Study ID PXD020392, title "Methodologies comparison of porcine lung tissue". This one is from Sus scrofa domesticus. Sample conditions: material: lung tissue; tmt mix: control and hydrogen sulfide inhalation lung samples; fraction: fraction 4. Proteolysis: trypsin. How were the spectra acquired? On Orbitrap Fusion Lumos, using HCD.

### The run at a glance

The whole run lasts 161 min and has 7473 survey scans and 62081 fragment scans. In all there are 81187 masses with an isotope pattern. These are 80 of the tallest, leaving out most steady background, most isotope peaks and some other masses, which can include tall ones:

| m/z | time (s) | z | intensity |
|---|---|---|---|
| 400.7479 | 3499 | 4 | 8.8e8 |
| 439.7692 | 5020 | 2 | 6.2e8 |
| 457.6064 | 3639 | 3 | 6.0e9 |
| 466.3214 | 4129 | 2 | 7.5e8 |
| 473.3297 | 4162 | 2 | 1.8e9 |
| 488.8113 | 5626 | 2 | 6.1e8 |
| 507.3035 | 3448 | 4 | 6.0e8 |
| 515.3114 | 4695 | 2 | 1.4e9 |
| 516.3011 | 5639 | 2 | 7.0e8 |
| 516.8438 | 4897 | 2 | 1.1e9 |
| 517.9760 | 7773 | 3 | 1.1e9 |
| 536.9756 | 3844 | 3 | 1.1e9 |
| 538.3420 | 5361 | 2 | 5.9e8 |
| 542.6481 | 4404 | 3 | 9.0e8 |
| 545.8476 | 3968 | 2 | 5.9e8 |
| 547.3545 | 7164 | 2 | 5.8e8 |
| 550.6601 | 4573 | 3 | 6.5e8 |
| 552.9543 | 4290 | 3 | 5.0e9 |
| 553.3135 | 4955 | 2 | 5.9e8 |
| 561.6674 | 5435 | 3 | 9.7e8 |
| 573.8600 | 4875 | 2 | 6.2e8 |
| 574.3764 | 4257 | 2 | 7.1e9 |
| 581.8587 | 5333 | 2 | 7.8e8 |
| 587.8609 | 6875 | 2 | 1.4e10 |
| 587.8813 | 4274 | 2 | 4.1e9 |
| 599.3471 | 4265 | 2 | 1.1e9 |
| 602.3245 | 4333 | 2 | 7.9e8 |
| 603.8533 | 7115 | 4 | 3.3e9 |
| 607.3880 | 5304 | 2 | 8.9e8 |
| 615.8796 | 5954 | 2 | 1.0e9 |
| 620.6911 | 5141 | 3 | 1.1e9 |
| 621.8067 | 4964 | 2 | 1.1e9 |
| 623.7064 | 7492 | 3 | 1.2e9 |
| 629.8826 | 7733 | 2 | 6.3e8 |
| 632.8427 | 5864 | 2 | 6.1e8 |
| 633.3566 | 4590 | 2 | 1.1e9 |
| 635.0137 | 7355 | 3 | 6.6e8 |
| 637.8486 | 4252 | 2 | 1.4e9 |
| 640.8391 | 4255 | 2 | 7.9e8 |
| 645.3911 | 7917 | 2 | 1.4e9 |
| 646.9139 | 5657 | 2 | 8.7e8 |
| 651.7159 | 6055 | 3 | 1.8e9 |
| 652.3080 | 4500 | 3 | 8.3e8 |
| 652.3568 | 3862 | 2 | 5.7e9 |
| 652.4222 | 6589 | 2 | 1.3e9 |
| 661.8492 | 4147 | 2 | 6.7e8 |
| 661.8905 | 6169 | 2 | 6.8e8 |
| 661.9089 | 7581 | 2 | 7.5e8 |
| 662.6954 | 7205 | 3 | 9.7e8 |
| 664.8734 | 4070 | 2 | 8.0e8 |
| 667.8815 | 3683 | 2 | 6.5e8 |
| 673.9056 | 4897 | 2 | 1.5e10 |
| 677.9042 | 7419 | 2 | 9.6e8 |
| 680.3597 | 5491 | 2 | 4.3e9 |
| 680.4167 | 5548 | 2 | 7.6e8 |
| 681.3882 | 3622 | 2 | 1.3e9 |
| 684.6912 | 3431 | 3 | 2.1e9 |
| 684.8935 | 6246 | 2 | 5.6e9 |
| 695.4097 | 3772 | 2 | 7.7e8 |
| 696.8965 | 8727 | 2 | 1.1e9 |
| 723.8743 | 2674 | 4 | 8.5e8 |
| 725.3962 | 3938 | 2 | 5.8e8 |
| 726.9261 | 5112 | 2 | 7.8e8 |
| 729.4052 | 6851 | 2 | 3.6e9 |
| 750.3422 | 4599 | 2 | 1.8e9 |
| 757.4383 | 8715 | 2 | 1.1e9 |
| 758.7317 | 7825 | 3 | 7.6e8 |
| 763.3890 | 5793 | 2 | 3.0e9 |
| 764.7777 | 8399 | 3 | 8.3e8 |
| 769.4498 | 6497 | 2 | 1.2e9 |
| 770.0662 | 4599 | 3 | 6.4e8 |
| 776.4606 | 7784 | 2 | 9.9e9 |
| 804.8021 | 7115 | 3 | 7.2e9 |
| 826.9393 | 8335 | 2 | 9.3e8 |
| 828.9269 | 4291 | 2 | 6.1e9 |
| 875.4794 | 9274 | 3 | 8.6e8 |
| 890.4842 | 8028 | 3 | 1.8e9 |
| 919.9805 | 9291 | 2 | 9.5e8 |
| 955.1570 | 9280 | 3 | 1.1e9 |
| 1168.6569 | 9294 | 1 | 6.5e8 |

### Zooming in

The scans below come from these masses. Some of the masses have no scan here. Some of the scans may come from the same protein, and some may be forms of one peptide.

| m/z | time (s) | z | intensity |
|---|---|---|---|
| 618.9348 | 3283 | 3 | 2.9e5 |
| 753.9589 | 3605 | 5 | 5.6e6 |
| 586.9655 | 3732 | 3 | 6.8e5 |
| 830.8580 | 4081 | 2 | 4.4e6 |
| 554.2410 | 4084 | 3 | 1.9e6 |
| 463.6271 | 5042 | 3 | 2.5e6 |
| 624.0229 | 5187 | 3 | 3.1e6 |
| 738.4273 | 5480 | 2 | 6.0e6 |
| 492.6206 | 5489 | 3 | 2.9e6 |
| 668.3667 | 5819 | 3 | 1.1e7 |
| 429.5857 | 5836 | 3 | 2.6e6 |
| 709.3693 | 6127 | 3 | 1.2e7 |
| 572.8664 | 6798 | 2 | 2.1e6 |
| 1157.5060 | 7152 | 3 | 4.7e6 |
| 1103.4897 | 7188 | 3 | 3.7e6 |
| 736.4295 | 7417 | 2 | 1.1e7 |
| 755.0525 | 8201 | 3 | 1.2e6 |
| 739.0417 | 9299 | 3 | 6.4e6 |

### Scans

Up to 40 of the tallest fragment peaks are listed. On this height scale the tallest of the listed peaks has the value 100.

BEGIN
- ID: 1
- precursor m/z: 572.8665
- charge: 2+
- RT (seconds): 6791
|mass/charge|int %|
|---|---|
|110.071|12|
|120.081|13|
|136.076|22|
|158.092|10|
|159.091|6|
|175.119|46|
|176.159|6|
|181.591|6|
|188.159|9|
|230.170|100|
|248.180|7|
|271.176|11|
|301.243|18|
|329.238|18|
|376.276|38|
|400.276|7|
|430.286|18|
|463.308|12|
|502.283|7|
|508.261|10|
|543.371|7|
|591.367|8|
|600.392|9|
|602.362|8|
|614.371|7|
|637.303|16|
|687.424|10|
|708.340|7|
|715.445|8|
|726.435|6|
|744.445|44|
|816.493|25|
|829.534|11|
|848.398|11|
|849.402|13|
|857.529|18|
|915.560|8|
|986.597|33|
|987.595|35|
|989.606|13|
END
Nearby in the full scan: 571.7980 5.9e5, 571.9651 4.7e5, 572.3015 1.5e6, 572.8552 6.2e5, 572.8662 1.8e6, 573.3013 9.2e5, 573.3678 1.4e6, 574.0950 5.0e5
Peptide matches: {"[+229.1629]-VTLGSGLLR": "99%"}
Annotated peaks: 158.092 y1-NH3+; 175.119 y1+; 230.170 intact tag; 271.176 y2-NH3+; 301.243 a1+; 329.238 b1+; 430.286 b2+; 543.371 b3+; 600.392 b4+; 602.362 y6+; 687.424 b5+; 715.445 y7+; 726.435 b6-H2O+; 744.445 b6+; 816.493 y8+; 829.534 a7+; 857.529 b7+

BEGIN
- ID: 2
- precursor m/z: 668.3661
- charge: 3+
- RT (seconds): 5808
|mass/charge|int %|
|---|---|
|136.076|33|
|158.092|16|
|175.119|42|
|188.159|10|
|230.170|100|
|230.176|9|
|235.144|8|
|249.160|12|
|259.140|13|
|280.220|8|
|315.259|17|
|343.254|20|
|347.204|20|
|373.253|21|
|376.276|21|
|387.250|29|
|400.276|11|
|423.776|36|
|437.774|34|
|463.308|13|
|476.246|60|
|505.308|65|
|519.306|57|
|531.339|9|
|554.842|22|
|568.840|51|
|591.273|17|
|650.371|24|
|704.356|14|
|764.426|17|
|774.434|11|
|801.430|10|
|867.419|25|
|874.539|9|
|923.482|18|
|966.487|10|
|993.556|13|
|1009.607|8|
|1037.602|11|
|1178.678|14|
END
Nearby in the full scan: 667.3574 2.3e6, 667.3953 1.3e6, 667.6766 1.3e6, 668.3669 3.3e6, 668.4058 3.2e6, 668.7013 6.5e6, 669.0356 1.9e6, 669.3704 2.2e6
Peptide matches: {"[+229.1629]-K[+229.1629]GETYVYIDEATR": "99%"}
Annotated peaks: 136.076 imm Y; 158.092 y1-NH3+; 175.119 y1+; 230.170 intact tag; 259.140 y2-NH3+; 347.204 y3+; 387.250 b3++; 437.774 b4++; 476.246 y4+; 519.306 b5++; 568.840 b6++; 591.273 y5+; 650.371 b7++; 704.356 y6+; 764.426 b9++; 867.419 y7+; 874.539 b4+; 966.487 y8+; 1009.607 a5+; 1037.602 b5+

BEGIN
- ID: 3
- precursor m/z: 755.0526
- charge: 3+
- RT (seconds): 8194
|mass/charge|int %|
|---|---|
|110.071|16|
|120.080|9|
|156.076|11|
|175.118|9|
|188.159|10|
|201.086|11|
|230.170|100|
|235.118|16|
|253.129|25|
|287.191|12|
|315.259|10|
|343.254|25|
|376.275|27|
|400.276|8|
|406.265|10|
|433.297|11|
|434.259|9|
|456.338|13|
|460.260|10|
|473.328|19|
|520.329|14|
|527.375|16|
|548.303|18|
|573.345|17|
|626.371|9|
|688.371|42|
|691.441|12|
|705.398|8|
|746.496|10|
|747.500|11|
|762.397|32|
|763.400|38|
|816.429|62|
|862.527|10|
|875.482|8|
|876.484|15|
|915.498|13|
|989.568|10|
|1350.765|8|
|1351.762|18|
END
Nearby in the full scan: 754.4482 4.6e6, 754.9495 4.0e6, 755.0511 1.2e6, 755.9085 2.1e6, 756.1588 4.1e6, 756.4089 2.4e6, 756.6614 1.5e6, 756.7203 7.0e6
Peptide matches: {"[+229.1629]-ETLDQVAEAEGGGPGLGSLPH": "90%"}
Annotated peaks: 110.071 imm H; 156.076 y1+; 230.170 intact tag; 235.118 y2-H2O+; 253.129 y2+; 460.260 b2+; 573.345 b3+; 688.371 b4+; 816.429 b5+; 915.498 b6+

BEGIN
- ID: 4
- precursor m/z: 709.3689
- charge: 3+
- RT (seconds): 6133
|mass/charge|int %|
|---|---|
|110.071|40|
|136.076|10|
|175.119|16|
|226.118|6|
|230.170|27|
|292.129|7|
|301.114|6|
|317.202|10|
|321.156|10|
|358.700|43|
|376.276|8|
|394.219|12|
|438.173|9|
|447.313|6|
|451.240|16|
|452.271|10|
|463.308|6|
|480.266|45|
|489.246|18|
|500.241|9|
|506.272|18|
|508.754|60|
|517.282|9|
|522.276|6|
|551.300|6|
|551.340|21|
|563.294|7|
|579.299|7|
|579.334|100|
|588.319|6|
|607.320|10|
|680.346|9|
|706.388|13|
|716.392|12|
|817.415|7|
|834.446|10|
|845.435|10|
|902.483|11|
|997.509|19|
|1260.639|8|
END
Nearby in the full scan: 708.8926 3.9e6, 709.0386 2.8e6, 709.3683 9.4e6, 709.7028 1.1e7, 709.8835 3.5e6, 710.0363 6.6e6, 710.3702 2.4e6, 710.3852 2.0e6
Peptide matches: {"[+229.1629]-SYVHANDIYQVTPAYR": "99%"}
Annotated peaks: 110.071 imm H; 136.076 imm Y; 175.119 y1+; 230.170 intact tag; 292.129 int. YQ; 301.114 int. AND; 317.202 b1+; 321.156 y2-NH3+; 358.700 b4++; 394.219 b5++; 438.173 int. HAND; 451.240 b6++; 452.271 a2+; 480.266 b2+; 489.246 y4-NH3+; 500.241 b7-NH3++; 506.272 y4+; 508.754 b7++; 551.340 a3+; 579.334 b3+; 607.320 y5+; 706.388 y6+; 716.392 b4+; 817.415 y7-NH3+; 834.446 y7+; 997.509 y8+

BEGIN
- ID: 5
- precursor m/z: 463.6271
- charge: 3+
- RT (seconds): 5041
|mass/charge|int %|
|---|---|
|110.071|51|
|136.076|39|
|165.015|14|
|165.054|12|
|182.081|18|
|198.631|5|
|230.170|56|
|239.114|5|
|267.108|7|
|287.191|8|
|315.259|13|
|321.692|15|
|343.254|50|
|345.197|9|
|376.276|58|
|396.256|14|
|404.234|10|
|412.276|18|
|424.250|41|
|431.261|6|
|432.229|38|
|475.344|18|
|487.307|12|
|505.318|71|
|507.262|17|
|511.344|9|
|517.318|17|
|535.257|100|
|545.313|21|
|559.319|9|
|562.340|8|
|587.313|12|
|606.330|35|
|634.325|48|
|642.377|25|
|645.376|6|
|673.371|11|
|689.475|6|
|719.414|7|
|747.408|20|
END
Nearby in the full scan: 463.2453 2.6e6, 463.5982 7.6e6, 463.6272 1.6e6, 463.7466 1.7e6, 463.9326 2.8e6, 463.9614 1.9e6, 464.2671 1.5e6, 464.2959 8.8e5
Peptide matches: {"[+229.1629]-GHYITIVK[+229.1629]": "99%"}
Annotated peaks: 110.071 imm H; 136.076 imm Y; 230.170 intact tag; 287.191 b1+; 376.276 y1+; 396.256 a2+; 424.250 b2+; 475.344 y2+; 559.319 a3+; 587.313 b3+; 689.475 y4+

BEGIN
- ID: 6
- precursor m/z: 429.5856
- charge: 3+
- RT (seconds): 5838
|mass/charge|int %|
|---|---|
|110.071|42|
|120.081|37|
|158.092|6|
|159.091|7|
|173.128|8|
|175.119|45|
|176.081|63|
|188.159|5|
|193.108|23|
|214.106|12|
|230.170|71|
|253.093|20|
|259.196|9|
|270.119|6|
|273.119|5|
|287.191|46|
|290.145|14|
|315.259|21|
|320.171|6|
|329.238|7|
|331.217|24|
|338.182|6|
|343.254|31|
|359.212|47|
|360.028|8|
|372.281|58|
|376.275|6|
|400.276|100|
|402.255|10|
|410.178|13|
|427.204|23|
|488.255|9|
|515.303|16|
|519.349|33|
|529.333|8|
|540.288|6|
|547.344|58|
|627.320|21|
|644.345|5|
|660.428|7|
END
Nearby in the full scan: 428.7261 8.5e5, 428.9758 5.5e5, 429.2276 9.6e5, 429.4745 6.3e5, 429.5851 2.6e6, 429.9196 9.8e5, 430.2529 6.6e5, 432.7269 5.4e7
Peptide matches: {"[+229.1629]-GLFISIHDR": "99%"}
Annotated peaks: 110.071 imm H; 120.081 imm F; 158.092 y1-NH3+; 175.119 y1+; 214.106 y3++; 230.170 intact tag; 253.093 int. HD; 259.196 a1+; 273.119 y2-NH3+; 287.191 b1+; 290.145 y2+; 320.171 int. SIH-H2O; 338.182 int. SIH; 372.281 a2+; 400.276 b2+; 410.178 y3-NH3+; 427.204 y3+; 519.349 a3+; 529.333 b3-H2O+; 540.288 y4+; 547.344 b3+; 627.320 y5+; 660.428 b4+

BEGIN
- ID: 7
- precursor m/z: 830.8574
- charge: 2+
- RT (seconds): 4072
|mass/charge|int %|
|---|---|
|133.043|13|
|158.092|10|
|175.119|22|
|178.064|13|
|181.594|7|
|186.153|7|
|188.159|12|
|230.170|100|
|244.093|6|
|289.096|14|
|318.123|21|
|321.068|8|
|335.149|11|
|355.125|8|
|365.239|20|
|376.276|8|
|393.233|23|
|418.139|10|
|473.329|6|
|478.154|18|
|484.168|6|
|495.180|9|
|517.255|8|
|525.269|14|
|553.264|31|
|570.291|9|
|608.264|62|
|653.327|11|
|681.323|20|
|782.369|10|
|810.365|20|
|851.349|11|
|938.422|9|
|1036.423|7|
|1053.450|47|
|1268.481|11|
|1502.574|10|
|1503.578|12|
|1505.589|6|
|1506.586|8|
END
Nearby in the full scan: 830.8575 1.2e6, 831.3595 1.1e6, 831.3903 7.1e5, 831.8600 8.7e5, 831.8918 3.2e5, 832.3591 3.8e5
Peptide matches: {"[+229.1629]-YC[+57.0215]QEQDLC[+57.0215]C[+57.0215]R": "99%"}
Annotated peaks: 133.043 imm C(cam); 158.092 y1-NH3+; 175.119 y1+; 230.170 intact tag; 244.093 int. QD; 289.096 int. C[+57.0215]Q; 318.123 y2-NH3+; 321.068 int. C[+57.0215]C[+57.0215]; 335.149 y2+; 365.239 a1+; 393.233 b1+; 418.139 int. C[+57.0215]QE; 478.154 y3-NH3+; 495.180 y3+; 525.269 a2+; 553.264 b2+; 608.264 y4+; 653.327 a3+; 681.323 b3+; 782.369 a4+; 810.365 b4+; 851.349 y6+; 938.422 b5+; 1036.423 b6-NH3+; 1053.450 b6+; 1268.481 y9+

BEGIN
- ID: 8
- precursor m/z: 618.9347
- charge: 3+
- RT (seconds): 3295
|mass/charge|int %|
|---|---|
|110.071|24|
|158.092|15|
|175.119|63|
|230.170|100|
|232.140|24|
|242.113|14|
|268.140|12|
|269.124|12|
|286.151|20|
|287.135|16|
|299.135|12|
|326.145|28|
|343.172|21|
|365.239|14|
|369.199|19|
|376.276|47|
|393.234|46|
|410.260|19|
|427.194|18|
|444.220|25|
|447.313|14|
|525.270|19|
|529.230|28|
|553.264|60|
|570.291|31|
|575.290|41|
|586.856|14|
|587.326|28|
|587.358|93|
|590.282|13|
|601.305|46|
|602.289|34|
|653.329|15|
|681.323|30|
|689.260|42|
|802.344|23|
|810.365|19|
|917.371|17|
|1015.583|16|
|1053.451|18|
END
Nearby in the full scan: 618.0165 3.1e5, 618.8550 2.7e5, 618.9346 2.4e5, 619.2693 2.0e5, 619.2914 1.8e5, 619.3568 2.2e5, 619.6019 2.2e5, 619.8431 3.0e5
Peptide matches: {"[+229.1629]-YC[+57.0215]QEQDLC[+57.0215]C[+57.0215]HGR": "99%"}
Annotated peaks: 110.071 imm H; 158.092 y1-NH3+; 175.119 y1+; 230.170 intact tag; 232.140 y2+; 365.239 a1+; 369.199 y3+; 393.234 b1+; 525.270 a2+; 529.230 y4+; 553.264 b2+; 653.329 a3+; 681.323 b3+; 689.260 y5+; 802.344 y6+; 810.365 b4+; 917.371 y7+; 1053.451 b6+

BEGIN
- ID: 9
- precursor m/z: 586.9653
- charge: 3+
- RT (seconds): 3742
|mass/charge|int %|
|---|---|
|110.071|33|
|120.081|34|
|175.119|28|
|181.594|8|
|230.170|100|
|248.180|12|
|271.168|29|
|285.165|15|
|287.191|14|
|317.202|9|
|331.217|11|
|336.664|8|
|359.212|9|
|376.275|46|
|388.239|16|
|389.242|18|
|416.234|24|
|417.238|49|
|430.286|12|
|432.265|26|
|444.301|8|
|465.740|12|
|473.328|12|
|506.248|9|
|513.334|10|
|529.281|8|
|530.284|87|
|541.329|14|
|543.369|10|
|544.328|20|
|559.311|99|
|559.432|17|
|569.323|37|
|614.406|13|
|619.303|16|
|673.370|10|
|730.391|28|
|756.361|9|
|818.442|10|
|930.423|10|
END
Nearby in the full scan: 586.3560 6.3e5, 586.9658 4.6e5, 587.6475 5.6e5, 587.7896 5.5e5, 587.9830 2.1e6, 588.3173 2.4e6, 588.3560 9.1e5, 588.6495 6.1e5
Peptide matches: {"[+229.1629]-SLNEGVSSHSDLER": "99%"}
Annotated peaks: 110.071 imm H; 175.119 y1+; 230.170 intact tag; 317.202 b1+; 430.286 b2+; 506.248 y9-H2O++; 544.328 b3+; 619.303 y5+; 673.370 b4+; 730.391 b5+; 756.361 y6+; 930.423 y8+

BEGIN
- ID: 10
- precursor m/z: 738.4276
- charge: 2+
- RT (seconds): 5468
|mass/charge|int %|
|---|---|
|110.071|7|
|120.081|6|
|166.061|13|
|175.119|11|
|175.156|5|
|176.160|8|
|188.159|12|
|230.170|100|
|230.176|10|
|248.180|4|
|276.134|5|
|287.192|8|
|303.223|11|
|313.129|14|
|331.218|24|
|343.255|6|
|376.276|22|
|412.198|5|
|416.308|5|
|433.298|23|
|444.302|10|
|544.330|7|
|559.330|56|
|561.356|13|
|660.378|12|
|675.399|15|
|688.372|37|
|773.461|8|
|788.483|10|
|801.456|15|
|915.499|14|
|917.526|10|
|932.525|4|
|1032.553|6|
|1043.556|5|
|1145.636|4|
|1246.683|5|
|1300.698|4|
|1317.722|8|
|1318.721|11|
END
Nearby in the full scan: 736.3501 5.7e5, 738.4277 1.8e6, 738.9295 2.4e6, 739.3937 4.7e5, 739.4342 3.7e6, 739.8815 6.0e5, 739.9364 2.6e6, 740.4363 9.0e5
Peptide matches: {"[+229.1629]-TLDELNQGK[+229.1629]": "99%"}
Annotated peaks: 230.170 intact tag; 303.223 a1+; 331.218 b1+; 376.276 y1+; 416.308 a2+; 433.298 y2+; 444.302 b2+; 544.330 y3-NH3+; 559.330 b3+; 561.356 y3+; 660.378 a4+; 675.399 y4+; 688.372 b4+; 773.461 a5+; 788.483 y5+; 801.456 b5+; 915.499 b6+; 917.526 y6+; 1032.553 y7+; 1043.556 b7+; 1145.636 y8+

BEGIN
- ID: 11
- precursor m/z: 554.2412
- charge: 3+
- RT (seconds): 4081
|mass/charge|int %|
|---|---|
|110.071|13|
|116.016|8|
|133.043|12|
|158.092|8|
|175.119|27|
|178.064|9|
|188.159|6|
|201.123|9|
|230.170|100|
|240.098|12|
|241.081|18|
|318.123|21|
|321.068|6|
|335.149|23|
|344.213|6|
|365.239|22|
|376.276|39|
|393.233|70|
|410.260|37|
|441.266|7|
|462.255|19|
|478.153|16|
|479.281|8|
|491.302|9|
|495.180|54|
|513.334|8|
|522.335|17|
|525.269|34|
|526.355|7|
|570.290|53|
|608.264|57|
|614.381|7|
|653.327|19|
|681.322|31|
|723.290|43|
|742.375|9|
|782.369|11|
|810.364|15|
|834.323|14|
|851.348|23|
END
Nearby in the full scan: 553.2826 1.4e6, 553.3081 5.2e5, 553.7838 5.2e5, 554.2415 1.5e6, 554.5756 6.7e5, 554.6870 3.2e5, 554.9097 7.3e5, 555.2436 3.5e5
Same neutral mass as scan 7, at another charge and at about the same time. The peaks in common include that scan's b1+, b3+, b4+, y1+, y2+, y3+, y4+ and y6+.
Peptide matches: {"[+229.1629]-YC[+57.0215]QEQDLC[+57.0215]C[+57.0215]R": "99%"}
Annotated peaks: 133.043 imm C(cam); 158.092 y1-NH3+; 175.119 y1+; 230.170 intact tag; 318.123 y2-NH3+; 321.068 int. C[+57.0215]C[+57.0215]; 335.149 y2+; 365.239 a1+; 393.233 b1+; 478.153 y3-NH3+; 495.180 y3+; 525.269 a2+; 608.264 y4+; 653.327 a3+; 681.322 b3+; 723.290 y5+; 782.369 a4+; 810.364 b4+; 834.323 y6-NH3+; 851.348 y6+

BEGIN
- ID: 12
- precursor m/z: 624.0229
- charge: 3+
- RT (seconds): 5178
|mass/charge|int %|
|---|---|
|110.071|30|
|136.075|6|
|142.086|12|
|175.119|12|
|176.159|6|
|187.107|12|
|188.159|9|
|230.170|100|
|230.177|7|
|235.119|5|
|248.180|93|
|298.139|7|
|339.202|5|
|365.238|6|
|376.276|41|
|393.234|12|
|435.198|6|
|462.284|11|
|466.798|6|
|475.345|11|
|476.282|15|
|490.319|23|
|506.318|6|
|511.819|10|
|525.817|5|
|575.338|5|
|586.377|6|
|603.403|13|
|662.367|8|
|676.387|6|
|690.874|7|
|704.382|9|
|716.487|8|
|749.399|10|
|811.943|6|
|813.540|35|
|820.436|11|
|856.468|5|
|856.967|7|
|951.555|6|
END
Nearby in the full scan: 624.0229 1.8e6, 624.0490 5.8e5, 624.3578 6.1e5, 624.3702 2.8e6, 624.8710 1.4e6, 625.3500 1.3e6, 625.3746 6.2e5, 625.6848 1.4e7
Peptide matches: {"[+229.1629]-FGC[+57.0215]K[+229.1629]VSWGNK[+229.1629]": "30%", "something unlisted": "70%"}
Annotated peaks: 230.170 intact tag; 376.276 y1+; 476.282 b4++; 490.319 y2+; 525.817 b5++; 662.367 b7++; 690.874 b8++; 820.436 y5+; 951.555 b4+

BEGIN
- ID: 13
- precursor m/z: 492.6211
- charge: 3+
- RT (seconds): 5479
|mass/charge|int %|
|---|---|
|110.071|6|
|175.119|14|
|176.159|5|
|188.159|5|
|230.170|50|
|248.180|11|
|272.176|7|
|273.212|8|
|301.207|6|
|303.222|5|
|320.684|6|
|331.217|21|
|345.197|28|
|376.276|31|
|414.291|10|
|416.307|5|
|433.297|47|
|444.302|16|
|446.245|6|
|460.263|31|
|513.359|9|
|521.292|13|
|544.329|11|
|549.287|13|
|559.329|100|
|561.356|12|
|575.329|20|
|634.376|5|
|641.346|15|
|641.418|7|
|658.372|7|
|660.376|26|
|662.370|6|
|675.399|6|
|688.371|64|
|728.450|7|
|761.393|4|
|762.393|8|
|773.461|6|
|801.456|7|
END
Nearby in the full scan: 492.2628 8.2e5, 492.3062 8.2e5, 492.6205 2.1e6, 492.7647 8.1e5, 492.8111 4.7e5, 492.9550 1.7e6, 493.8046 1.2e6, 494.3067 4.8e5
The same neutral mass as scan 10, at another charge and at about the same time. Shared peaks include scan 10's b2+, b3+, b4+, b5+, y1+, y2+, y3+ and y4+.
Peptide matches: {"[+229.1629]-TLDELNQGK[+229.1629]": "99%"}
Annotated peaks: 230.170 intact tag; 303.222 a1+; 331.217 b1+; 376.276 y1+; 416.307 a2+; 433.297 y2+; 444.302 b2+; 544.329 y3-NH3+; 559.329 b3+; 561.356 y3+; 658.372 y4-NH3+; 660.376 a4+; 675.399 y4+; 688.371 b4+; 773.461 a5+; 801.456 b5+

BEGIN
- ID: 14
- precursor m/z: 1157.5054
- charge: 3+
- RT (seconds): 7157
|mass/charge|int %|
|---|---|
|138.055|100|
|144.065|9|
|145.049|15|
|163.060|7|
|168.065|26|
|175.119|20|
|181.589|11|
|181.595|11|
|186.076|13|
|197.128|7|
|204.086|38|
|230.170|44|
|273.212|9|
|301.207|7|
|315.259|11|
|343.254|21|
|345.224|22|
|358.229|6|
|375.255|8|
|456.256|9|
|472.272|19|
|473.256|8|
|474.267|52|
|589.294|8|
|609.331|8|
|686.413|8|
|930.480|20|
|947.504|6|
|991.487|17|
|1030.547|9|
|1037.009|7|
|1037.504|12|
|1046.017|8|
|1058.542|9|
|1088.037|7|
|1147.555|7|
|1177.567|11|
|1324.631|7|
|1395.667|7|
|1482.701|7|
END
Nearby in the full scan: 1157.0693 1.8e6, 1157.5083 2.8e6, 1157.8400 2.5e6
Peptide matches: {"[+229.1629]-AGN[+1378.4757]HSAFWGMTLDEGIR via the M+1 peak": "90%"}
Annotated peaks: 138.055 HexNAc fragment; 144.065 HexNAc fragment; 168.065 HexNAc-2H2O; 175.119 y1+; 186.076 HexNAc-H2O; 204.086 HexNAc; 230.170 intact tag; 273.212 a1+; 301.207 b1+; 345.224 y3+; 358.229 b2+; 456.256 y4-H2O+; 472.272 b3+; 474.267 y4+; 589.294 y5+; 609.331 b4+; 991.487 y9+; 1046.017 Y0++; 1147.555 Y1++; 1177.567 y10+; 1324.631 y11+; 1395.667 y12+; 1482.701 y13+

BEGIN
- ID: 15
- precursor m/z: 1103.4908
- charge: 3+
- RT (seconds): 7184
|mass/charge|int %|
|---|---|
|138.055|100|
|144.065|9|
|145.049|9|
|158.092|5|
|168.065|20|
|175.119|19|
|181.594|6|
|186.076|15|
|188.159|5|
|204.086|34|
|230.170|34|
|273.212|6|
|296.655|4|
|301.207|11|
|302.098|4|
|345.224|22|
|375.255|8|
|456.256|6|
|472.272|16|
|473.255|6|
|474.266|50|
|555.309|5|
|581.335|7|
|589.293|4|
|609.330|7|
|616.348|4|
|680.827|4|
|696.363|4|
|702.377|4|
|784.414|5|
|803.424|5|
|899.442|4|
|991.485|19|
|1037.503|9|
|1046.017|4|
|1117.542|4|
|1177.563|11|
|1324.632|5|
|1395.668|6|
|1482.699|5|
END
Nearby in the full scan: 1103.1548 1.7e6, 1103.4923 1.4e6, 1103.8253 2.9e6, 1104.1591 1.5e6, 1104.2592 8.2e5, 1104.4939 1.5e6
Peptide matches: no reliable match

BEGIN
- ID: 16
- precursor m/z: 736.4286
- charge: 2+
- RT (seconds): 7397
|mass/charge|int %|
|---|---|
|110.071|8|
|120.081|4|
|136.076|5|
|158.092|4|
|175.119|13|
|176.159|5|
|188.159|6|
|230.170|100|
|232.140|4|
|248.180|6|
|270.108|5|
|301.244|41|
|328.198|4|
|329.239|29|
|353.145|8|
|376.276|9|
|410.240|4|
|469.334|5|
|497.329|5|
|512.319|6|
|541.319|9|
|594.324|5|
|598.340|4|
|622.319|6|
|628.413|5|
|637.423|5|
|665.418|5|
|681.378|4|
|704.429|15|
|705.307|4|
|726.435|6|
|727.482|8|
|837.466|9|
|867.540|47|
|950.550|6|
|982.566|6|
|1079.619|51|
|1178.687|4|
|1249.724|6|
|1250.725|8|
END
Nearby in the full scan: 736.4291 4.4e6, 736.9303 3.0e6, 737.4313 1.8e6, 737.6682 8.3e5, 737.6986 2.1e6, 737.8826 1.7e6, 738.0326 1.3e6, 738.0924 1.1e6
Peptide matches: {"[+229.1629]-VPDGM[+15.9949]VGLIIGR": "99%"}
Annotated peaks: 158.092 y1-NH3+; 175.119 y1+; 230.170 intact tag; 232.140 y2+; 270.108 int. PDG; 301.244 a1+; 328.198 y3-NH3+; 329.239 b1+; 541.319 b3+; 598.340 b4+; 628.413 y6+; 681.378 b5-CH4SO+; 704.429 p-CH4SO++; 727.482 y7+; 837.466 b7-CH4SO+; 867.540 y9-CH4SO+; 950.550 b8-CH4SO+; 982.566 y10-CH4SO+; 1079.619 y11-CH4SO+

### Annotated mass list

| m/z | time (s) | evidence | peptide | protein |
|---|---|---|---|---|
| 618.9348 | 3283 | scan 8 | [+229.1629]-YC[+57.0215]QEQDLC[+57.0215]C[+57.0215]HGR | a variant or close relative of TINAGL1 |
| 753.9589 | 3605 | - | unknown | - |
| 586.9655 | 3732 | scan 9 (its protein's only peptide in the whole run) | [+229.1629]-SLNEGVSSHSDLER | Zinc finger CCHC domain-containing protein 7 (A0A4X1VE62) (rests on one peptide) |
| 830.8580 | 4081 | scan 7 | [+229.1629]-YC[+57.0215]QEQDLC[+57.0215]C[+57.0215]R | TINAGL1 |
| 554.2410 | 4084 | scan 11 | [+229.1629]-YC[+57.0215]QEQDLC[+57.0215]C[+57.0215]R | TINAGL1 |
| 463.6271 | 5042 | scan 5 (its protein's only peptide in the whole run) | [+229.1629]-GHYITIVK[+229.1629] | USP46 (rests on one peptide) |
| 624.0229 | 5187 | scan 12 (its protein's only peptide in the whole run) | [+229.1629]-FGC[+57.0215]K[+229.1629]VSWGNK[+229.1629] (only a guess) | NLR family pyrin domain containing 8 (A0A8D1JZ10), if the peptide is right (rests on one peptide) |
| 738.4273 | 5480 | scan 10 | [+229.1629]-TLDELNQGK[+229.1629] | Epiplakin (A0A8D0NKH7) |
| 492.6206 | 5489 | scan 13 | [+229.1629]-TLDELNQGK[+229.1629] | Epiplakin (A0A8D0NKH7) |
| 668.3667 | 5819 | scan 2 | [+229.1629]-K[+229.1629]GETYVYIDEATR | Epiplakin (A0A8D0NKH7) |
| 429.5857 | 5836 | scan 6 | [+229.1629]-GLFISIHDR | ME1 |
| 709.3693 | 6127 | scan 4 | [+229.1629]-SYVHANDIYQVTPAYR | TINAGL1 |
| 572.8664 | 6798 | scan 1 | [+229.1629]-VTLGSGLLR | Epiplakin (A0A8D0NKH7) |
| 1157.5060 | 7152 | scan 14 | [+229.1629]-AGN[+1378.4757]HSAFWGMTLDEGIR via the M+1 peak | TINAGL1 |
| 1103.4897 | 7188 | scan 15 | unknown | - |
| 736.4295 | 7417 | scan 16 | [+229.1629]-VPDGM[+15.9949]VGLIIGR | Far upstream element-binding protein 2 (A0A8D1NGK3) |
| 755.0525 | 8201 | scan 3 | [+229.1629]-ETLDQVAEAEGGGPGLGSLPH | Epiplakin (A0A8D0NKH7) |
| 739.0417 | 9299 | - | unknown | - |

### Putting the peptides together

- Scans 1, 2, 3, 10 and 13: 4 peptides of Epiplakin (A0A8D0NKH7). These scans cover residues 1545-1553, 1764-1776, 1870-1890 and 2443-2451 of its 5048 residues.
- Scans 4, 7, 8, 11 and 14: 4 peptides of Tubulointerstitial nephritis antigen like 1 (TINAGL1, A0A8D0UVX6) or of its close relatives.